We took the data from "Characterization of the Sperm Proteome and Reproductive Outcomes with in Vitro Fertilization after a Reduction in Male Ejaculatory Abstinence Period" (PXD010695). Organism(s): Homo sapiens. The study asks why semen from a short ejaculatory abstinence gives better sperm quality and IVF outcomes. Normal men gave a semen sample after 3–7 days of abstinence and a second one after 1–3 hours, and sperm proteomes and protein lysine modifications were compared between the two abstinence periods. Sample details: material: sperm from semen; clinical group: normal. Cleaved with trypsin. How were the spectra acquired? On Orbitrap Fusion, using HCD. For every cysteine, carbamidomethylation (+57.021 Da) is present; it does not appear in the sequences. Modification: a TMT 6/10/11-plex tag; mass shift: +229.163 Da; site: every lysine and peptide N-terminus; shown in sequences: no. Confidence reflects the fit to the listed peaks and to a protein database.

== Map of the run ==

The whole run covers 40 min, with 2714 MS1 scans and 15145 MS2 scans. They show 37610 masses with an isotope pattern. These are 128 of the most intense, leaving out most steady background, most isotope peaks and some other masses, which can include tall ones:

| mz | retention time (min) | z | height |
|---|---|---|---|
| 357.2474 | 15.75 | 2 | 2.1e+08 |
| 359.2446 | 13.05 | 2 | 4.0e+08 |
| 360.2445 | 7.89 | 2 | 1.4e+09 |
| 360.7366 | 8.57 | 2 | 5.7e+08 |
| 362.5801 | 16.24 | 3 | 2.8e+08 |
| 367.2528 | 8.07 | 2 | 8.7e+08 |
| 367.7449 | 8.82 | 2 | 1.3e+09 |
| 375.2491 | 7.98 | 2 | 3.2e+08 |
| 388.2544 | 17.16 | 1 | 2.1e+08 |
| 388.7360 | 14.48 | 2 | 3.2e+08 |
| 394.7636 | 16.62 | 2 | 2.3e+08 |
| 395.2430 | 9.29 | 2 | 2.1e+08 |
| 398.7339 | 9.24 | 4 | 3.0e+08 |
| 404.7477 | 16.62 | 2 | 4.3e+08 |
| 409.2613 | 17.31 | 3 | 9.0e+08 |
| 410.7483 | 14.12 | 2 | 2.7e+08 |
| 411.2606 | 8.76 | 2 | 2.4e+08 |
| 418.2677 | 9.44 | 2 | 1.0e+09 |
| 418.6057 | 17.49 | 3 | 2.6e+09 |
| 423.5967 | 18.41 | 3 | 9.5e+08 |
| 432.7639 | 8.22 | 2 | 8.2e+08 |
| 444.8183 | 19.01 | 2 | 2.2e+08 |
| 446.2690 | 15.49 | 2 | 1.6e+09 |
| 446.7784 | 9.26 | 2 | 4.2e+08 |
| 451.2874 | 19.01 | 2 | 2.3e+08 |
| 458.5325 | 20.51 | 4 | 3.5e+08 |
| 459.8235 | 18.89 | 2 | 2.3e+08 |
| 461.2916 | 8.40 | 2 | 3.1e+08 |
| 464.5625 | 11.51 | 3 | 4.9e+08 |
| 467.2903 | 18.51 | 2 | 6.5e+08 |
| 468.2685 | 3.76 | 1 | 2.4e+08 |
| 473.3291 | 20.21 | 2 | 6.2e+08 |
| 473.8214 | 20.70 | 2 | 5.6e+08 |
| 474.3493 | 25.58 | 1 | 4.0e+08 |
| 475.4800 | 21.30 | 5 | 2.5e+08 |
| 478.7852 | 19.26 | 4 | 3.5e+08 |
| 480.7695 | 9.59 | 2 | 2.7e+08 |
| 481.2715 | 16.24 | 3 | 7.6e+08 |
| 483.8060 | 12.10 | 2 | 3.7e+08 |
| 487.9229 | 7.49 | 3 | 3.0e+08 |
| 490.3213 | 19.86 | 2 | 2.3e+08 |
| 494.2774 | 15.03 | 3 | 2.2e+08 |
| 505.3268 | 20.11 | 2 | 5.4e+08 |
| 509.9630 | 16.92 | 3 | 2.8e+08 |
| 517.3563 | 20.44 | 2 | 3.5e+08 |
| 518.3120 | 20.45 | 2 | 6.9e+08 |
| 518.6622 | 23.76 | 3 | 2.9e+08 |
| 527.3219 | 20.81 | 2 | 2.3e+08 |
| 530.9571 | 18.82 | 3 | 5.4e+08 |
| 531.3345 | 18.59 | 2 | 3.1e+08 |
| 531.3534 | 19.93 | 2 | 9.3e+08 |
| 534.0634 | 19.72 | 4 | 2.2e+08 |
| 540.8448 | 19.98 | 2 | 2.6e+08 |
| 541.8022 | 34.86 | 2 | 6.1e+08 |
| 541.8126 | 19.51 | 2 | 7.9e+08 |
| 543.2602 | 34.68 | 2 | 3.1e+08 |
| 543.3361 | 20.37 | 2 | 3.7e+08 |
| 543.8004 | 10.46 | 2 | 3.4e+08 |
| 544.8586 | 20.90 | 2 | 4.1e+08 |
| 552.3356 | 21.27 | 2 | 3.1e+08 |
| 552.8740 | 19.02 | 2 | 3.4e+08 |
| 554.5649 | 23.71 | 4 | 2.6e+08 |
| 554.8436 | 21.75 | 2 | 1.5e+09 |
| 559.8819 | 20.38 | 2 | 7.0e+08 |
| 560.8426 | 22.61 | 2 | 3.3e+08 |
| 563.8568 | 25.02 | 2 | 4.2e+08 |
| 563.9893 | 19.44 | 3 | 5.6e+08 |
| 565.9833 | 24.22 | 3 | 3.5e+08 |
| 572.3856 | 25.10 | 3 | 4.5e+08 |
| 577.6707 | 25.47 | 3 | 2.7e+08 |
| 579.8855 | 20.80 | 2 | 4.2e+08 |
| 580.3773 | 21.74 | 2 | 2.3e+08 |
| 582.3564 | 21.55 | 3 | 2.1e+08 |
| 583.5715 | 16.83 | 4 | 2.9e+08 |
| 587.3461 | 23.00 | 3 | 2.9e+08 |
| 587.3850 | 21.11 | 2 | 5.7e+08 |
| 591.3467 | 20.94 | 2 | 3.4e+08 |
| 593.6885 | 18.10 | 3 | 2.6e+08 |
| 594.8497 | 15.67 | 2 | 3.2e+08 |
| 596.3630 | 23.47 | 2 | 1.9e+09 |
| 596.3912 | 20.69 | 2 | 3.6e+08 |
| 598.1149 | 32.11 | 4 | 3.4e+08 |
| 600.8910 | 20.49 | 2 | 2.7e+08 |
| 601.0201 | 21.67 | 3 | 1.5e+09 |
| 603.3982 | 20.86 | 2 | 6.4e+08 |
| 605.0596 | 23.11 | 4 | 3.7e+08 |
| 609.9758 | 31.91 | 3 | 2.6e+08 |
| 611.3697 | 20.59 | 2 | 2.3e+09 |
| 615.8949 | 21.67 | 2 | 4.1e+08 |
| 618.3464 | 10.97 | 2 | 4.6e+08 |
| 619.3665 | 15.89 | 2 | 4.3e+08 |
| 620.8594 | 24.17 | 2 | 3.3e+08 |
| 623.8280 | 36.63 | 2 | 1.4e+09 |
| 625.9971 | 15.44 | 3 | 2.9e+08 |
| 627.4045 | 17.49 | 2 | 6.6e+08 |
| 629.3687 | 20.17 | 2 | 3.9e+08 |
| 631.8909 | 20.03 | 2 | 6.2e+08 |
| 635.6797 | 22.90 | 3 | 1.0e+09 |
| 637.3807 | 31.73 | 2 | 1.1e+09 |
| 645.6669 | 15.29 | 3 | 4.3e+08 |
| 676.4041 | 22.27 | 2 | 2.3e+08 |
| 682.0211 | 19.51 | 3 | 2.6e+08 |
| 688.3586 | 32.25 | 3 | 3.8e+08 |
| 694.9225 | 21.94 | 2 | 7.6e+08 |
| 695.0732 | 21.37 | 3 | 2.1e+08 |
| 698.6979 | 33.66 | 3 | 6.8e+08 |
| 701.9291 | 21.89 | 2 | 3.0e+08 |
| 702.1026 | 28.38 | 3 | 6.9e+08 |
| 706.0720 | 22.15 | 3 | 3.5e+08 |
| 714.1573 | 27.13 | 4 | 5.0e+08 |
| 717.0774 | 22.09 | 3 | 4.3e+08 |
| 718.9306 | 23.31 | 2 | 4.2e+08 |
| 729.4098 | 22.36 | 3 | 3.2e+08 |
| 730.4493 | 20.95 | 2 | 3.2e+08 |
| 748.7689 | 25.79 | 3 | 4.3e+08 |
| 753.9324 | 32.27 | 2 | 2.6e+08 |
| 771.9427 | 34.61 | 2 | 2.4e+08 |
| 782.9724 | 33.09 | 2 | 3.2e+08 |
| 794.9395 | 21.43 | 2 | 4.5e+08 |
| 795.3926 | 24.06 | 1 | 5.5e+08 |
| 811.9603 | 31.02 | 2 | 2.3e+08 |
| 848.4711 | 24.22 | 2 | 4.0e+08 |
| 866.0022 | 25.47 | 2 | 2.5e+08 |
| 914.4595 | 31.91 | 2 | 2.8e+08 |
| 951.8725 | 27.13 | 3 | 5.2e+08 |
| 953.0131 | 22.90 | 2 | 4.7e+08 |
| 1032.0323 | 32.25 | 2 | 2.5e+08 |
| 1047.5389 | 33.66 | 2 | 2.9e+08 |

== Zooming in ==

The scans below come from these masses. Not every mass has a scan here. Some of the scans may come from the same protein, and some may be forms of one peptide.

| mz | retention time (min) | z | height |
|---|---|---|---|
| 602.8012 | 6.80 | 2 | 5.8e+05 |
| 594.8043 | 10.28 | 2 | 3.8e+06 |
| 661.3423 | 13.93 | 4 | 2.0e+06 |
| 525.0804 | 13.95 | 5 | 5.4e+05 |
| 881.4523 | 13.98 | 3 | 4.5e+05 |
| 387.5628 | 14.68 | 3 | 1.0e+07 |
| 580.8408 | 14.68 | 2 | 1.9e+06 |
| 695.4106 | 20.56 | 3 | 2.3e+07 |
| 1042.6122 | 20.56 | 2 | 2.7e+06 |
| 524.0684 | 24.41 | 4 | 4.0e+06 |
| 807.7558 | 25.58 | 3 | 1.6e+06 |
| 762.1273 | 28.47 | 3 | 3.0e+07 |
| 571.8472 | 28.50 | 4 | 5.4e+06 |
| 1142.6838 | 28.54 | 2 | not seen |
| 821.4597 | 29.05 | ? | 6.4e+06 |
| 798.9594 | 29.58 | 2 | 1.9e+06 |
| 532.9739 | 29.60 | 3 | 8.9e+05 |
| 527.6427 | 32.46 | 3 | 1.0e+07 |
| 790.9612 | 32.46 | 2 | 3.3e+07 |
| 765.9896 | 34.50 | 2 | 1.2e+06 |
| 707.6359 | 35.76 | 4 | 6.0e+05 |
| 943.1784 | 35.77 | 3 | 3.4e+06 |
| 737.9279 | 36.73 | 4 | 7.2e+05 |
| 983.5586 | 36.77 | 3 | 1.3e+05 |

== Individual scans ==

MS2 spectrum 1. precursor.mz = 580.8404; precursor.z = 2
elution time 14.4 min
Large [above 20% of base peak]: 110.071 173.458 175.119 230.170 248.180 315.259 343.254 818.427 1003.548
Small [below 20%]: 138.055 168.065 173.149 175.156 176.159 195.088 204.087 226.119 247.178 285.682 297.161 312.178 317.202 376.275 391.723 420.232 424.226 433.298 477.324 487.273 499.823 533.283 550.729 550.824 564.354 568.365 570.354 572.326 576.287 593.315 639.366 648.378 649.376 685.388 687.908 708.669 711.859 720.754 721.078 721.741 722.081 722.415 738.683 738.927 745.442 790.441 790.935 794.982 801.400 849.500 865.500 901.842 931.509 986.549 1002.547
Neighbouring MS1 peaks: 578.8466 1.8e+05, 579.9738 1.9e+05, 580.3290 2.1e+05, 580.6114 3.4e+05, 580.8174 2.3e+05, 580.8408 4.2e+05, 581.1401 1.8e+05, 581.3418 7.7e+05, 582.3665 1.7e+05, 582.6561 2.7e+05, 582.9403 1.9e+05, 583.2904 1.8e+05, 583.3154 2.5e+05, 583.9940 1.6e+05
Candidate peptides:
1) LPQPPSHR, fairly high
Source protein: Cytoplasmic dynein 1 heavy chain 1 (DYNC1H1, Q14204)
Interpreted peaks: 110.071 -> imm. H; 175.119 -> y1; 226.119 -> int. PQ; 230.170 -> intact tag; 297.161 -> y5 2+; 312.178 -> y2; 315.259 -> a1; 343.254 -> b1; 568.365 -> b3; 572.326 -> prec-NH3 2+; 576.287 -> y5-NH3; 593.315 -> y5; 745.442 -> b5-NH3; 801.400 -> y7-NH3; 818.427 -> y7; 849.500 -> b6

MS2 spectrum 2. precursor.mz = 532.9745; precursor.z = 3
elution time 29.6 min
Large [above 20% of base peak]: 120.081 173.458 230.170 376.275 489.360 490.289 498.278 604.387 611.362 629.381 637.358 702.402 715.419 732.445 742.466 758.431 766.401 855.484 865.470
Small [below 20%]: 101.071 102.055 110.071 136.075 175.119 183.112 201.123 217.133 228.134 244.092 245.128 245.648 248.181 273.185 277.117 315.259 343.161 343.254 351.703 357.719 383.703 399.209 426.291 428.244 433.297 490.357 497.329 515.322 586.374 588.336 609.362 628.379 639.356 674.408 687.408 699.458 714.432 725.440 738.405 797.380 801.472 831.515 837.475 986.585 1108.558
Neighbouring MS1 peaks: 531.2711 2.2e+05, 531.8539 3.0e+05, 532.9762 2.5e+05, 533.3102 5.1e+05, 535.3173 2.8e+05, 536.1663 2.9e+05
Candidate peptides:
1) IM(+15.99)FEVQDLK, high
Source protein: Cytoplasmic dynein 1 heavy chain 1 (DYNC1H1, Q14204)
Interpreted peaks: 101.071 -> imm. Q; 102.055 -> imm. E; 120.081 -> imm. F; 228.134 -> int. VQ; 230.170 -> intact tag; 244.092 -> int. QD; 277.117 -> int. FE; 315.259 -> a1; 343.161 -> int. VQD; 343.254 -> b1; 357.719 -> y4-H2O 2+; 376.275 -> y1; 426.291 -> b2-CH4SO; 489.360 -> y2; 490.289 -> b2; 586.374 -> y3-H2O; 604.387 -> y3; 609.362 -> a3; 637.358 -> b3; 702.402 -> b4-CH4SO; 714.432 -> y4-H2O; 715.419 -> y4-NH3; 732.445 -> y4; 738.405 -> a4; 766.401 -> b4; 801.472 -> b5-CH4SO; 831.515 -> y5; 837.475 -> a5; 865.470 -> b5; 1108.558 -> b7

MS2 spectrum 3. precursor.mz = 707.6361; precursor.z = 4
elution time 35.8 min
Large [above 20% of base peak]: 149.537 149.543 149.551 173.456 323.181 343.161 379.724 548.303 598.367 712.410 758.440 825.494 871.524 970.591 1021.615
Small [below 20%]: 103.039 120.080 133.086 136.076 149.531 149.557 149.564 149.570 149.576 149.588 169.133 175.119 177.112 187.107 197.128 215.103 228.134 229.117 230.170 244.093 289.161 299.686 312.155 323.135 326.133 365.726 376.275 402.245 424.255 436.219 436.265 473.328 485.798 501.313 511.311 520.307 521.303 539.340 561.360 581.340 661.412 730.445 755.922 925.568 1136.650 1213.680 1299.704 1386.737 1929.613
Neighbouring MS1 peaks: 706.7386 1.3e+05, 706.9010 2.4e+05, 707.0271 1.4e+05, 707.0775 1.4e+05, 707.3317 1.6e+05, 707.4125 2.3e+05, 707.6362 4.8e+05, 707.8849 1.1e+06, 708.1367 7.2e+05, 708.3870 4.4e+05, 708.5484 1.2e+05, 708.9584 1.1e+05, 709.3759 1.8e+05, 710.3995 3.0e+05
Candidate peptides:
1) FGNPLLVQDVESYDPVLNPVLNR, high
Source protein: Cytoplasmic dynein 1 heavy chain 1 (DYNC1H1, Q14204)
Interpreted peaks: 120.080 -> imm. F; 136.076 -> imm. Y; 169.133 -> int. PV-CO; 175.119 -> y1; 187.107 -> int. DV-CO; 197.128 -> int. PV; 215.103 -> int. DV; 228.134 -> int. VQ; 229.117 -> int. VE; 230.170 -> intact tag; 244.093 -> int. QD; 289.161 -> y2; 299.686 -> y5 2+; 312.155 -> int. DPV; 343.161 -> int. VQD; 402.245 -> y3; 424.255 -> int. PVLN; 501.313 -> y4; 511.311 -> y9 2+; 520.307 -> a3; 548.303 -> b3; 581.340 -> y5-NH3; 598.367 -> y5; 712.410 -> y6; 730.445 -> a5; 758.440 -> b5; 825.494 -> y7; 871.524 -> b6; 970.591 -> b7; 1021.615 -> y9; 1136.650 -> y10; 1213.680 -> b9; 1299.704 -> y11; 1386.737 -> y12

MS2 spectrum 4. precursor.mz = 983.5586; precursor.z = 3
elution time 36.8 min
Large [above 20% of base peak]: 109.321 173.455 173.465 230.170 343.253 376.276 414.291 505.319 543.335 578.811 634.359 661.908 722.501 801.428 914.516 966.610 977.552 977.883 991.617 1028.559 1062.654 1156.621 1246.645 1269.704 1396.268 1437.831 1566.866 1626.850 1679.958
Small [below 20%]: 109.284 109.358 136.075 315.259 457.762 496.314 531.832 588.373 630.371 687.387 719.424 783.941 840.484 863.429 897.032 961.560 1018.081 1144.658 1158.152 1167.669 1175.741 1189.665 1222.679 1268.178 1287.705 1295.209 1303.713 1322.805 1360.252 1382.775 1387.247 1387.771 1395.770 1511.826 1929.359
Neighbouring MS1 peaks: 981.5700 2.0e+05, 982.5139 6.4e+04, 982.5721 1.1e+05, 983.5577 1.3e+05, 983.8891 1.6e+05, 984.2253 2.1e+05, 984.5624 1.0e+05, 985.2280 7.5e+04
Candidate peptides:
1) LAESGNLNQLIEDFLAKEEK, high
Source protein: Coiled-coil domain-containing protein 63 (CCDC63, Q8NA47)
Interpreted peaks: 230.170 -> intact tag; 315.259 -> a1; 343.253 -> b1; 376.276 -> y1; 414.291 -> b2; 496.314 -> y4 2+; 505.319 -> y2; 531.832 -> y5 2+; 543.335 -> b3; 588.373 -> y6 2+; 630.371 -> b4; 634.359 -> y3; 661.908 -> y7 2+; 687.387 -> b5; 719.424 -> y8 2+; 783.941 -> y9 2+; 801.428 -> b6; 840.484 -> y10 2+; 897.032 -> y11 2+; 914.516 -> b7; 977.552 -> prec-H2O 3+; 977.883 -> prec-NH3 3+; 991.617 -> y4; 1018.081 -> y13 2+; 1028.559 -> b8; 1062.654 -> y5; 1156.621 -> b9; 1158.152 -> b17 2+; 1175.741 -> y6; 1222.679 -> b18 2+; 1268.178 -> y18 2+; 1269.704 -> b10; 1295.209 -> y19-NH3 2+; 1303.713 -> y19 2+; 1322.805 -> y7; 1382.775 -> b11; 1437.831 -> y8; 1511.826 -> b12; 1566.866 -> y9; 1626.850 -> b13; 1679.958 -> y10

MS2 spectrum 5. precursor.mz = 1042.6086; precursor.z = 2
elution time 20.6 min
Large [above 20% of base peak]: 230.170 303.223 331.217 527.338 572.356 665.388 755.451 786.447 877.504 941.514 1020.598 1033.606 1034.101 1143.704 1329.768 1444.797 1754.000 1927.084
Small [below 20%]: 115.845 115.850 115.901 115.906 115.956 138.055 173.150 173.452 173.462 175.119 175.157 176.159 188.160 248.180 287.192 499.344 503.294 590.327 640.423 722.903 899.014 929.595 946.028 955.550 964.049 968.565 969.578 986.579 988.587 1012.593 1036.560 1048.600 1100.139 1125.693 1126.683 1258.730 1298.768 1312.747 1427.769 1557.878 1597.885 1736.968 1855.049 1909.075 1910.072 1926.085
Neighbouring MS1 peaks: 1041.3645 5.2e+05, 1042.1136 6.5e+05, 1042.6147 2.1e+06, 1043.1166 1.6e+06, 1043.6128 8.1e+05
Candidate peptides:
1) TPVIDADKPVSSQLR, high
Source protein: Cytoplasmic dynein 1 heavy chain 1 (DYNC1H1, Q14204)
Interpreted peaks: 175.119 -> y1; 230.170 -> intact tag; 303.223 -> a1; 331.217 -> b1; 499.344 -> a3; 503.294 -> y4; 527.338 -> b3; 572.356 -> y8 2+; 590.327 -> y5; 640.423 -> b4; 665.388 -> y10 2+; 722.903 -> y11 2+; 755.451 -> b5; 786.447 -> y7; 877.504 -> y14 2+; 899.014 -> b13 2+; 941.514 -> b7; 955.550 -> b14 2+; 1033.606 -> prec-H2O 2+; 1034.101 -> prec-NH3 2+; 1125.693 -> y8-H2O; 1126.683 -> y8-NH3; 1143.704 -> y8; 1258.730 -> y9; 1298.768 -> b8; 1312.747 -> y10-NH3; 1329.768 -> y10; 1427.769 -> y11-NH3; 1444.797 -> y11; 1557.878 -> y12; 1736.968 -> y14-NH3; 1754.000 -> y14

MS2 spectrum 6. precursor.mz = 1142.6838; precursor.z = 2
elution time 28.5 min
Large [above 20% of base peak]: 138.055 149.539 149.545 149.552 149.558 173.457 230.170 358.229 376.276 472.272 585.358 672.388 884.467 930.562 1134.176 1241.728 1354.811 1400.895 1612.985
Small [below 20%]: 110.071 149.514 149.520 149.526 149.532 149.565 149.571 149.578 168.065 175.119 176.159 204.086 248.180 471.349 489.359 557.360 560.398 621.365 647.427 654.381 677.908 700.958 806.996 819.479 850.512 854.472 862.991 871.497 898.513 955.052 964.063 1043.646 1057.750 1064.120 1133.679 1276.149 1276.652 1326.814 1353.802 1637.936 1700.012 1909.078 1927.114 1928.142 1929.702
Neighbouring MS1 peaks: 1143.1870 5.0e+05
Candidate peptides:
1) QNISPDKIPWSALK, high
Source protein: Cytoplasmic dynein 1 heavy chain 1 (DYNC1H1, Q14204)
Interpreted peaks: 230.170 -> intact tag; 358.229 -> b1; 376.276 -> y1; 471.349 -> y2-H2O; 472.272 -> b2; 489.359 -> y2; 557.360 -> a3; 560.398 -> y3; 585.358 -> b3; 621.365 -> b7 2+; 647.427 -> y4; 654.381 -> b4-H2O; 672.388 -> b4; 677.908 -> b8 2+; 700.958 -> y8 2+; 806.996 -> y10 2+; 819.479 -> b10 2+; 850.512 -> y11 2+; 854.472 -> b11-NH3 2+; 862.991 -> b11 2+; 884.467 -> b6; 898.513 -> b12 2+; 930.562 -> y6; 955.052 -> b13 2+; 1043.646 -> y7; 1133.679 -> prec-H2O 2+; 1134.176 -> prec-NH3 2+; 1241.728 -> b7; 1326.814 -> a8; 1354.811 -> b8; 1400.895 -> y8; 1612.985 -> y10; 1637.936 -> b10; 1700.012 -> y11; 1909.078 -> b13

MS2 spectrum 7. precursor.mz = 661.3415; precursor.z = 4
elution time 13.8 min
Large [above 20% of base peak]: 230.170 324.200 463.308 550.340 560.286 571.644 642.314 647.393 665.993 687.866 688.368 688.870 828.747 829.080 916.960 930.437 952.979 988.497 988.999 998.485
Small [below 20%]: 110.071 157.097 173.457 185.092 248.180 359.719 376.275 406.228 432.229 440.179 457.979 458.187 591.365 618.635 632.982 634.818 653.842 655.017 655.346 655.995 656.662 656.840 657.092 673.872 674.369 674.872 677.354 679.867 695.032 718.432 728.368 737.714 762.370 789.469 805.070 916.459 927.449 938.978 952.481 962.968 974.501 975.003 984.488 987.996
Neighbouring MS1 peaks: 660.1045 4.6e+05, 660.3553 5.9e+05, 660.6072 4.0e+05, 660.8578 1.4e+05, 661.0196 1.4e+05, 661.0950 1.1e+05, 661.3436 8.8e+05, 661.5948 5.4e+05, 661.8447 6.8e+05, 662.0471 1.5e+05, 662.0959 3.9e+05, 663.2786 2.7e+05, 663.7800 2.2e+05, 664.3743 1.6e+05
Candidate peptides:
1) SDGAPASDSKPGSSEAAPSSK and a sodium ion in place of a proton (+21.982 Da), position not fixed by the fragments, fairly high
Source protein: Brain acid soluble protein 1 (BASP1, P80723)
Interpreted peaks: 157.097 -> int. PS-CO; 185.092 -> int. PS; 230.170 -> intact tag; 324.200 -> y4 2+; 359.719 -> y5 2+; 376.275 -> y1; 432.229 -> b2; 458.187 -> int. PASDS; 463.308 -> y2; 550.340 -> y3; 560.286 -> b4; 571.644 -> y13 3+; 634.818 -> y11 2+; 647.393 -> y4; 656.840 -> prec-H2O 4+; 657.092 -> prec-NH3 4+; 687.866 -> b10 2+; 695.032 -> y17 3+; 718.432 -> y5; 737.714 -> y19 3+; 789.469 -> y6; 927.449 -> b15 2+; 930.437 -> b8; 962.968 -> b16 2+; 998.485 -> b17 2+

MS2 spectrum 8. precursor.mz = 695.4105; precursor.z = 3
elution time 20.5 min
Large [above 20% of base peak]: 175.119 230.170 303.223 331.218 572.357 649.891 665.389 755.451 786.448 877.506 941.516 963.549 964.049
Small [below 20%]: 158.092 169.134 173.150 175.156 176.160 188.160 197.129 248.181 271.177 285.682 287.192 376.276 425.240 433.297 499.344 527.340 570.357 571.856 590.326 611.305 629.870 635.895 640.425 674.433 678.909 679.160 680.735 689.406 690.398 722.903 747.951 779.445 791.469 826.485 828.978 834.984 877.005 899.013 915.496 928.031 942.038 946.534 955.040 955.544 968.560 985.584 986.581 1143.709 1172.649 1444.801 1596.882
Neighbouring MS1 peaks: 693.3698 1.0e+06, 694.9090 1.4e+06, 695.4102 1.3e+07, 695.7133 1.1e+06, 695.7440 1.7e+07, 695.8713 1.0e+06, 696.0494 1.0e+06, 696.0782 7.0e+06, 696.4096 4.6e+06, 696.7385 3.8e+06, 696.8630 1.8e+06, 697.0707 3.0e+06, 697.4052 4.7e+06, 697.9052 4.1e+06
Same neutral mass as scan 5, in a different charge state and at about the same time. The peaks in common include scan 5's y5, y7, y8, y8 2+, y10 2+, y11, y11 2+ and y14 2+.
Candidate peptides:
1) TPVIDADKPVSSQLR, high
Source protein: Cytoplasmic dynein 1 heavy chain 1 (DYNC1H1, Q14204)
Interpreted peaks: 158.092 -> y1-NH3; 169.134 -> int. PV-CO; 175.119 -> y1; 197.129 -> int. PV; 230.170 -> intact tag; 271.177 -> y2-NH3; 303.223 -> a1; 331.218 -> b1; 425.240 -> int. PVID; 499.344 -> a3; 527.340 -> b3; 572.357 -> y8 2+; 590.326 -> y5; 611.305 -> int. PVIDAD; 629.870 -> y9 2+; 640.425 -> b4; 649.891 -> b8 2+; 665.389 -> y10 2+; 722.903 -> y11 2+; 747.951 -> b10 2+; 755.451 -> b5; 779.445 -> y12 2+; 786.448 -> y7; 791.469 -> b11 2+; 826.485 -> b6; 828.978 -> y13 2+; 834.984 -> b12 2+; 877.506 -> y14 2+; 899.013 -> b13 2+; 941.516 -> b7; 1143.709 -> y8; 1444.801 -> y11

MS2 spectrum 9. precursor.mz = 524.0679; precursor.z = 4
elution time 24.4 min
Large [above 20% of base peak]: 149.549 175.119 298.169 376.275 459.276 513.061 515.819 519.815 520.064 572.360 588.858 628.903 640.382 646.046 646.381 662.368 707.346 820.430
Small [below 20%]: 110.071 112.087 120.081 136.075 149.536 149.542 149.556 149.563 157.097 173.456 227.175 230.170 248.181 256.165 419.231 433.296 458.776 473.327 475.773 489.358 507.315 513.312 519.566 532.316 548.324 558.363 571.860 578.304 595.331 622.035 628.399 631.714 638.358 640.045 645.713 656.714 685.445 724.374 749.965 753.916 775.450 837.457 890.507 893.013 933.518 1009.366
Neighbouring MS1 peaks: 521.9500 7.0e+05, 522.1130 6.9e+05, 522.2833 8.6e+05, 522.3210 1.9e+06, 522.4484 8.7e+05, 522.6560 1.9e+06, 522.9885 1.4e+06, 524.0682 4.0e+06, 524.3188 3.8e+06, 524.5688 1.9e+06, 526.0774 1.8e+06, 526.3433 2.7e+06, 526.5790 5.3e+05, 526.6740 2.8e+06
Candidate peptides:
1) KTNDLLLLETYRR, high
Source protein: Coiled-coil domain-containing protein 63 (CCDC63, Q8NA47)
Interpreted peaks: 112.087 -> imm. R-NH3; 136.075 -> imm. Y; 175.119 -> y1; 227.175 -> int. LL; 230.170 -> intact tag; 298.169 -> y4 2+; 419.231 -> y6 2+; 459.276 -> b4 2+; 475.773 -> y7 2+; 515.819 -> b5 2+; 519.566 -> prec-H2O 4+; 519.815 -> prec-NH3 4+; 520.064 -> prec-NH3 4+ 13C; 532.316 -> y8 2+; 572.360 -> b6 2+; 578.304 -> y4-NH3; 588.858 -> y9 2+; 595.331 -> y4; 628.903 -> b7 2+; 640.382 -> b12 3+; 685.445 -> b8 2+; 707.346 -> y5-NH3; 724.374 -> y5; 749.965 -> b9 2+; 753.916 -> y12 2+; 820.430 -> y6-NH3; 837.457 -> y6; 933.518 -> y7-NH3

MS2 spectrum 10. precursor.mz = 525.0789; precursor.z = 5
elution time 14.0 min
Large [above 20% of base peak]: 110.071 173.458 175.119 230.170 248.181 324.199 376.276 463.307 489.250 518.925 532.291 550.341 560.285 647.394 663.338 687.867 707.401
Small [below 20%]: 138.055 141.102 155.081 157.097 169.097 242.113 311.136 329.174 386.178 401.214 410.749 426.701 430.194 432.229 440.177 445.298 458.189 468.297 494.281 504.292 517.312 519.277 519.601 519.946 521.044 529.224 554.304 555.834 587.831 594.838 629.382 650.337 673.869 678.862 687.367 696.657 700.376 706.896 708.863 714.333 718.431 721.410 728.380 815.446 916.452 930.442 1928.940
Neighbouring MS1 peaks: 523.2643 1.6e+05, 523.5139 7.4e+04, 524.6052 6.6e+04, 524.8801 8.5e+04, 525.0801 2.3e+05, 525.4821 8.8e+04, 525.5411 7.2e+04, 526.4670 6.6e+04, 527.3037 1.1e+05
Candidate peptides:
1) SDGAPASDSKPGSSEAAPSSK via the M+1 peak, high
Source protein: Brain acid soluble protein 1 (BASP1, P80723)
Interpreted peaks: 141.102 -> int. AP-CO; 155.081 -> int. PG; 169.097 -> int. AP; 230.170 -> intact tag; 242.113 -> int. PGS; 324.199 -> y4 2+; 376.276 -> y1; 432.229 -> b2; 445.298 -> y2-H2O; 458.189 -> int. PASDS; 463.307 -> y2; 489.250 -> b3; 529.224 -> int. PGSSEA; 532.291 -> a4; 550.341 -> y3; 560.285 -> b4; 629.382 -> y4-H2O; 647.394 -> y4; 678.862 -> b10-H2O 2+; 687.867 -> b10 2+; 718.431 -> y5; 728.380 -> b6; 815.446 -> int. PASDSK; 916.452 -> b15 2+; 930.442 -> b8

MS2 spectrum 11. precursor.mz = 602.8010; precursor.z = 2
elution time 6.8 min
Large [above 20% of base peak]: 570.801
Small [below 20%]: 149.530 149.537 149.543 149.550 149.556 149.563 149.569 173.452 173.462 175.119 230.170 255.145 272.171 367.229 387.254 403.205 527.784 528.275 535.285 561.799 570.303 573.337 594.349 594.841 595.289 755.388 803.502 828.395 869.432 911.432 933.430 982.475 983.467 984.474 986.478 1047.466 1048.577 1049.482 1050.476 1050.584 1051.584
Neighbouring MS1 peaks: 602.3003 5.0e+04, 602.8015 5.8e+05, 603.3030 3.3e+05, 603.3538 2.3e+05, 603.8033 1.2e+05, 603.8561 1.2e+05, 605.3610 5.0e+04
Candidate peptides:
1) M(+15.99)QEANNPR, fairly high
Source protein: Coiled-coil domain-containing protein 63 (CCDC63, Q8NA47)
Interpreted peaks: 175.119 -> y1; 230.170 -> intact tag; 255.145 -> y2-NH3; 272.171 -> y2; 570.801 -> prec-CH4SO 2+; 755.388 -> b5-CH4SO; 828.395 -> y7; 869.432 -> b6-CH4SO; 933.430 -> b6

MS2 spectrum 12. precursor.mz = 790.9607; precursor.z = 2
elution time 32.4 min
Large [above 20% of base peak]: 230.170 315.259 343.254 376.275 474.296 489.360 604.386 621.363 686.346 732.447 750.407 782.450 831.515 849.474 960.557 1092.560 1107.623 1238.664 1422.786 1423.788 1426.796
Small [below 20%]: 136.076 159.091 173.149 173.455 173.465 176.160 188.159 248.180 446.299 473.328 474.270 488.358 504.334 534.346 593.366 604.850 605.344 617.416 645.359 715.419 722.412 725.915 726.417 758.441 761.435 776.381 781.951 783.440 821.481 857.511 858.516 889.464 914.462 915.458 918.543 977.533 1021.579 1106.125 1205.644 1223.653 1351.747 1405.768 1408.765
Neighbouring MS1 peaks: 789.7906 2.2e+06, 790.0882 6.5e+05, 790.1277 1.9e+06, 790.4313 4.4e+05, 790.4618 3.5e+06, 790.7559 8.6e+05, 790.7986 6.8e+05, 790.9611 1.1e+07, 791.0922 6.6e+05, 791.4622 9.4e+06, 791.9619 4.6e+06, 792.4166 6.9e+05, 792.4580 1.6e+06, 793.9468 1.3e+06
Compared with scan 2, the neutral mass is about 15.99 Da lighter. The peaks in common include scan 2's b1, y1, y2, y3, y4 and y5. Moved by the same mass: scan 2's b2 to 474.296, b3 to 621.363, b4 to 750.407, b5 to 849.474, b7 to 1092.560.
Candidate peptides:
1) IMFEVQDLK, high
Source protein: Cytoplasmic dynein 1 heavy chain 1 (DYNC1H1, Q14204)
Interpreted peaks: 230.170 -> intact tag; 315.259 -> a1; 343.254 -> b1; 376.275 -> y1; 446.299 -> a2; 474.296 -> b2; 489.360 -> y2; 593.366 -> a3; 604.386 -> y3; 621.363 -> b3; 715.419 -> y4-NH3; 722.412 -> a4; 732.447 -> y4; 750.407 -> b4; 781.951 -> prec-H2O 2+; 782.450 -> prec-NH3 2+; 821.481 -> a5; 831.515 -> y5; 849.474 -> b5; 960.557 -> y6; 977.533 -> b6; 1092.560 -> b7; 1107.623 -> y7; 1205.644 -> b8; 1238.664 -> y8

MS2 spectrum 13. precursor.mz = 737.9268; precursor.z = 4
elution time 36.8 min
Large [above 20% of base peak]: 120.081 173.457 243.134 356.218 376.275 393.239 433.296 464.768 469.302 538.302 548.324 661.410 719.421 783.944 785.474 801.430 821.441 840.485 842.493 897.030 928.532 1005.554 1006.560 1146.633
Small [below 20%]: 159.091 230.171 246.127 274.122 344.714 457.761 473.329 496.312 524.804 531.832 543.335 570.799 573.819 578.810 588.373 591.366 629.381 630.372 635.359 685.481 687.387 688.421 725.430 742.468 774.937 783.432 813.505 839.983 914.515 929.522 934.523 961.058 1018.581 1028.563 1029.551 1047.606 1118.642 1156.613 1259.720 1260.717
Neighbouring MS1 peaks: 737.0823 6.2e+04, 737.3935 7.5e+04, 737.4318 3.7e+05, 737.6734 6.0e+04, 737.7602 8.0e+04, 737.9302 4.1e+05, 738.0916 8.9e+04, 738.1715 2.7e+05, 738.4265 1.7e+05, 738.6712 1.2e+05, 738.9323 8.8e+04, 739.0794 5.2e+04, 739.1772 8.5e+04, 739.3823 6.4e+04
Same neutral mass as scan 4, in a different charge state and at about the same time. Recurring here: that scan's y1, y4 2+, y5 2+, y6 2+, y8 2+, y9 2+, y10 2+ and y11 2+.
Candidate peptides:
1) LAESGNLNQLIEDFLAKEEK, fairly high
Source protein: Coiled-coil domain-containing protein 63 (CCDC63, Q8NA47)
Interpreted peaks: 120.081 -> imm. F; 230.171 -> intact tag; 356.218 -> int. LIE; 376.275 -> y1; 496.312 -> y4 2+; 531.832 -> y5 2+; 543.335 -> b3; 588.373 -> y6 2+; 630.372 -> b4; 687.387 -> b5; 719.421 -> y8 2+; 774.937 -> y9-H2O 2+; 783.944 -> y9 2+; 801.430 -> b6; 840.485 -> y10 2+; 897.030 -> y11 2+; 914.515 -> b7; 961.058 -> y12 2+; 1028.563 -> b8; 1156.613 -> b9

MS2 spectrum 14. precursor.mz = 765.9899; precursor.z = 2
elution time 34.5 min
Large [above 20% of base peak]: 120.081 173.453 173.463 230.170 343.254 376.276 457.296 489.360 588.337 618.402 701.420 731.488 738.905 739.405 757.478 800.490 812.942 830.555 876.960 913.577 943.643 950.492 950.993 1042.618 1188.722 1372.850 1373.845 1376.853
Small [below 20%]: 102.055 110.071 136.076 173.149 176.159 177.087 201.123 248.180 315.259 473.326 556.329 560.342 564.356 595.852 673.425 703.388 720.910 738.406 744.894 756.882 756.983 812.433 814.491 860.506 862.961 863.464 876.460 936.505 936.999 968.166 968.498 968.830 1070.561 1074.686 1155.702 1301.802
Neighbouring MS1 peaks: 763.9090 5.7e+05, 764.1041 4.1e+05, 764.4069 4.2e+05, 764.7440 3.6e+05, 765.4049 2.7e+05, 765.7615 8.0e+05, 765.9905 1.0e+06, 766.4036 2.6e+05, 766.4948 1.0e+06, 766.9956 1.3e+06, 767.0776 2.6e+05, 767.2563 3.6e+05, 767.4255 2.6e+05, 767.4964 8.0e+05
Candidate peptides:
1) INMLVIELK, high
Source protein: Cytoplasmic dynein 1 heavy chain 1 (DYNC1H1, Q14204)
Interpreted peaks: 102.055 -> imm. E; 230.170 -> intact tag; 315.259 -> a1; 343.254 -> b1; 376.276 -> y1; 457.296 -> b2; 489.360 -> y2; 560.342 -> a3; 588.337 -> b3; 618.402 -> y3; 673.425 -> a4; 701.420 -> b4; 731.488 -> y4; 756.983 -> prec-H2O 2+; 757.478 -> prec-NH3 2+; 800.490 -> b5; 830.555 -> y5; 913.577 -> b6; 943.643 -> y6; 1042.618 -> b7; 1074.686 -> y7; 1155.702 -> b8; 1188.722 -> y8

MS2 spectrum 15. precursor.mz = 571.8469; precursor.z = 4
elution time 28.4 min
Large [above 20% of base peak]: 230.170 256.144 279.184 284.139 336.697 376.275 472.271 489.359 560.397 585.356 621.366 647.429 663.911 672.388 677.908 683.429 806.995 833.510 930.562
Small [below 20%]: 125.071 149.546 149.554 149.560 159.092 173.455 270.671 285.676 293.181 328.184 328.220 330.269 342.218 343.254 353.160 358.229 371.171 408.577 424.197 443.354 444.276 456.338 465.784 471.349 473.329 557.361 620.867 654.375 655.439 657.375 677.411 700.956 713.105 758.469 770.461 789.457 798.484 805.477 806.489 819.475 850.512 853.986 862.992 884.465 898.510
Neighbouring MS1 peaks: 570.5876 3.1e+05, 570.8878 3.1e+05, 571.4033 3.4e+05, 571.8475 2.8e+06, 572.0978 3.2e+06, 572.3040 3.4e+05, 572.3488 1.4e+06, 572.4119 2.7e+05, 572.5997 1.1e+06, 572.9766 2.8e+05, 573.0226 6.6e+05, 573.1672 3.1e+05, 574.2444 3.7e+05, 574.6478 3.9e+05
The same neutral mass as scan 6, in a different charge state and at about the same time. The peaks in common include that scan's y1, y2, y3, y4, y6, y8 2+, y10 2+ and y11 2+.
Candidate peptides:
1) QNISPDKIPWSALK, high
Source protein: Cytoplasmic dynein 1 heavy chain 1 (DYNC1H1, Q14204)
Interpreted peaks: 159.092 -> imm. W; 230.170 -> intact tag; 256.144 -> int. PW-CO; 284.139 -> int. PW; 353.160 -> int. PWS-H2O; 358.229 -> b1; 371.171 -> int. PWS; 376.275 -> y1; 444.276 -> a2; 465.784 -> y6 2+; 471.349 -> y2-H2O; 472.271 -> b2; 489.359 -> y2; 557.361 -> a3; 560.397 -> y3; 585.356 -> b3; 621.366 -> b7 2+; 647.429 -> y4; 654.375 -> b4-H2O; 657.375 -> int. SPDK; 672.388 -> b4; 677.908 -> b8 2+; 683.429 -> int. PDKI; 700.956 -> y8 2+; 758.469 -> y9 2+; 798.484 -> y10-NH3 2+; 806.995 -> y10 2+; 819.475 -> b10 2+; 833.510 -> y5; 850.512 -> y11 2+; 853.986 -> b11-H2O 2+; 862.992 -> b11 2+; 884.465 -> b6; 898.510 -> b12 2+; 930.562 -> y6

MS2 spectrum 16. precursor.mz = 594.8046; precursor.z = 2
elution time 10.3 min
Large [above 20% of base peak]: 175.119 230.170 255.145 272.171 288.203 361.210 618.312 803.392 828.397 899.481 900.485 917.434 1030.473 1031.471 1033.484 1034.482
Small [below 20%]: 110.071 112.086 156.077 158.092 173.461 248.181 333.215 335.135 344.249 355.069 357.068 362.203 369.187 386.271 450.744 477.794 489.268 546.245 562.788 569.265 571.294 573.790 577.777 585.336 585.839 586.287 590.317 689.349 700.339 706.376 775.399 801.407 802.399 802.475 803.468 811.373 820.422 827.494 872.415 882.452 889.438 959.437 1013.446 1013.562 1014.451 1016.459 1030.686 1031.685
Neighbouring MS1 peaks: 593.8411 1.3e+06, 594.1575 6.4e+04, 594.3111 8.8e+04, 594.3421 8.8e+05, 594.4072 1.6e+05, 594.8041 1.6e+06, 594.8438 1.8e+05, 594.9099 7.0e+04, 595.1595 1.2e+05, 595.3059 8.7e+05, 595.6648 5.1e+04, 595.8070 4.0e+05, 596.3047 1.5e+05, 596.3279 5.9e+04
Compared with scan 11, this peptide measures about 15.99 Da lighter. The peaks in common include scan 11's y1, y2 and y7. Shifted by that mass: scan 11's b6 to 917.434.
Candidate peptides:
1) MQEANNPR, high
Source protein: Coiled-coil domain-containing protein 63 (CCDC63, Q8NA47)
Interpreted peaks: 112.086 -> imm. R-NH3; 158.092 -> y1-NH3; 175.119 -> y1; 230.170 -> intact tag; 255.145 -> y2-NH3; 272.171 -> y2; 333.215 -> a1; 361.210 -> b1; 369.187 -> y3-NH3; 489.268 -> b2; 571.294 -> y5; 586.287 -> prec-NH3 2+; 590.317 -> a3; 618.312 -> b3; 689.349 -> b4; 700.339 -> y6; 775.399 -> a5; 803.392 -> b5; 811.373 -> y7-NH3; 828.397 -> y7; 889.438 -> a6; 917.434 -> b6

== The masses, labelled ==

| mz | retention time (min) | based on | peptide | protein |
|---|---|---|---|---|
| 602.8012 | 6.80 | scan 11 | M(+15.99)QEANNPR | CCDC63 |
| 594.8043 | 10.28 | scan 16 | MQEANNPR | CCDC63 |
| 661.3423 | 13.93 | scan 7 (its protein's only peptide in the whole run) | SDGAPASDSKPGSSEAAPSSK and a sodium ion in place of a proton (+21.982 Da), position not fixed by the fragments | BASP1 (rests on one peptide) |
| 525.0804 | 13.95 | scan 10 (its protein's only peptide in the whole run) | SDGAPASDSKPGSSEAAPSSK via the M+1 peak | BASP1 (rests on one peptide) |
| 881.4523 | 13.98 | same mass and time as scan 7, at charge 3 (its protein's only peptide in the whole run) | SDGAPASDSKPGSSEAAPSSK plus a sodium ion in place of a proton (+21.982 Da), site not determined | BASP1 (rests on one peptide) |
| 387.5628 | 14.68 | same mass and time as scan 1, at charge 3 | LPQPPSHR | DYNC1H1 |
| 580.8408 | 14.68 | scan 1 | LPQPPSHR | DYNC1H1 |
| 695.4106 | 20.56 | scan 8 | TPVIDADKPVSSQLR | DYNC1H1 |
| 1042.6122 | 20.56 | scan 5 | TPVIDADKPVSSQLR | DYNC1H1 |
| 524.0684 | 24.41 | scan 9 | KTNDLLLLETYRR | CCDC63 |
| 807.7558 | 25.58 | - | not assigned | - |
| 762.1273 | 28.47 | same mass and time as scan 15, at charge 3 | QNISPDKIPWSALK | DYNC1H1 |
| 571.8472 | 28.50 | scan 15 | QNISPDKIPWSALK | DYNC1H1 |
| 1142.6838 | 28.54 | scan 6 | QNISPDKIPWSALK | DYNC1H1 |
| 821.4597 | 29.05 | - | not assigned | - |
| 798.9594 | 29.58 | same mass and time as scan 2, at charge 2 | IM(+15.99)FEVQDLK | DYNC1H1 |
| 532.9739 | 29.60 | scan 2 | IM(+15.99)FEVQDLK | DYNC1H1 |
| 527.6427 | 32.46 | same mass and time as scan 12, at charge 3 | IMFEVQDLK | DYNC1H1 |
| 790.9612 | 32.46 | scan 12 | IMFEVQDLK | DYNC1H1 |
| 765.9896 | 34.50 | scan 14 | INMLVIELK | DYNC1H1 |
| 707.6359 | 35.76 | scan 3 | FGNPLLVQDVESYDPVLNPVLNR | DYNC1H1 |
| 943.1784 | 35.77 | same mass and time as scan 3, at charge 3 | FGNPLLVQDVESYDPVLNPVLNR | DYNC1H1 |
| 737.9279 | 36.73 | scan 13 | LAESGNLNQLIEDFLAKEEK | CCDC63 |
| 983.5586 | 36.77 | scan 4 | LAESGNLNQLIEDFLAKEEK | CCDC63 |

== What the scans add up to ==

- Scans 1, 2, 3, 5, 6, 8, 12, 14 and 15: 6 peptides of Cytoplasmic dynein 1 heavy chain 1 (DYNC1H1, Q14204). These scans cover residues 122-136, 1396-1404, 2341-2349, 3133-3140, 3629-3651 and 4231-4244 of its 4646 residues.
- Scans 4, 9, 11, 13 and 16: 3 peptides of Coiled-coil domain-containing protein 63 (CCDC63, Q8NA47). These scans cover residues 141-148, 313-332 and 453-465 of its 563 residues.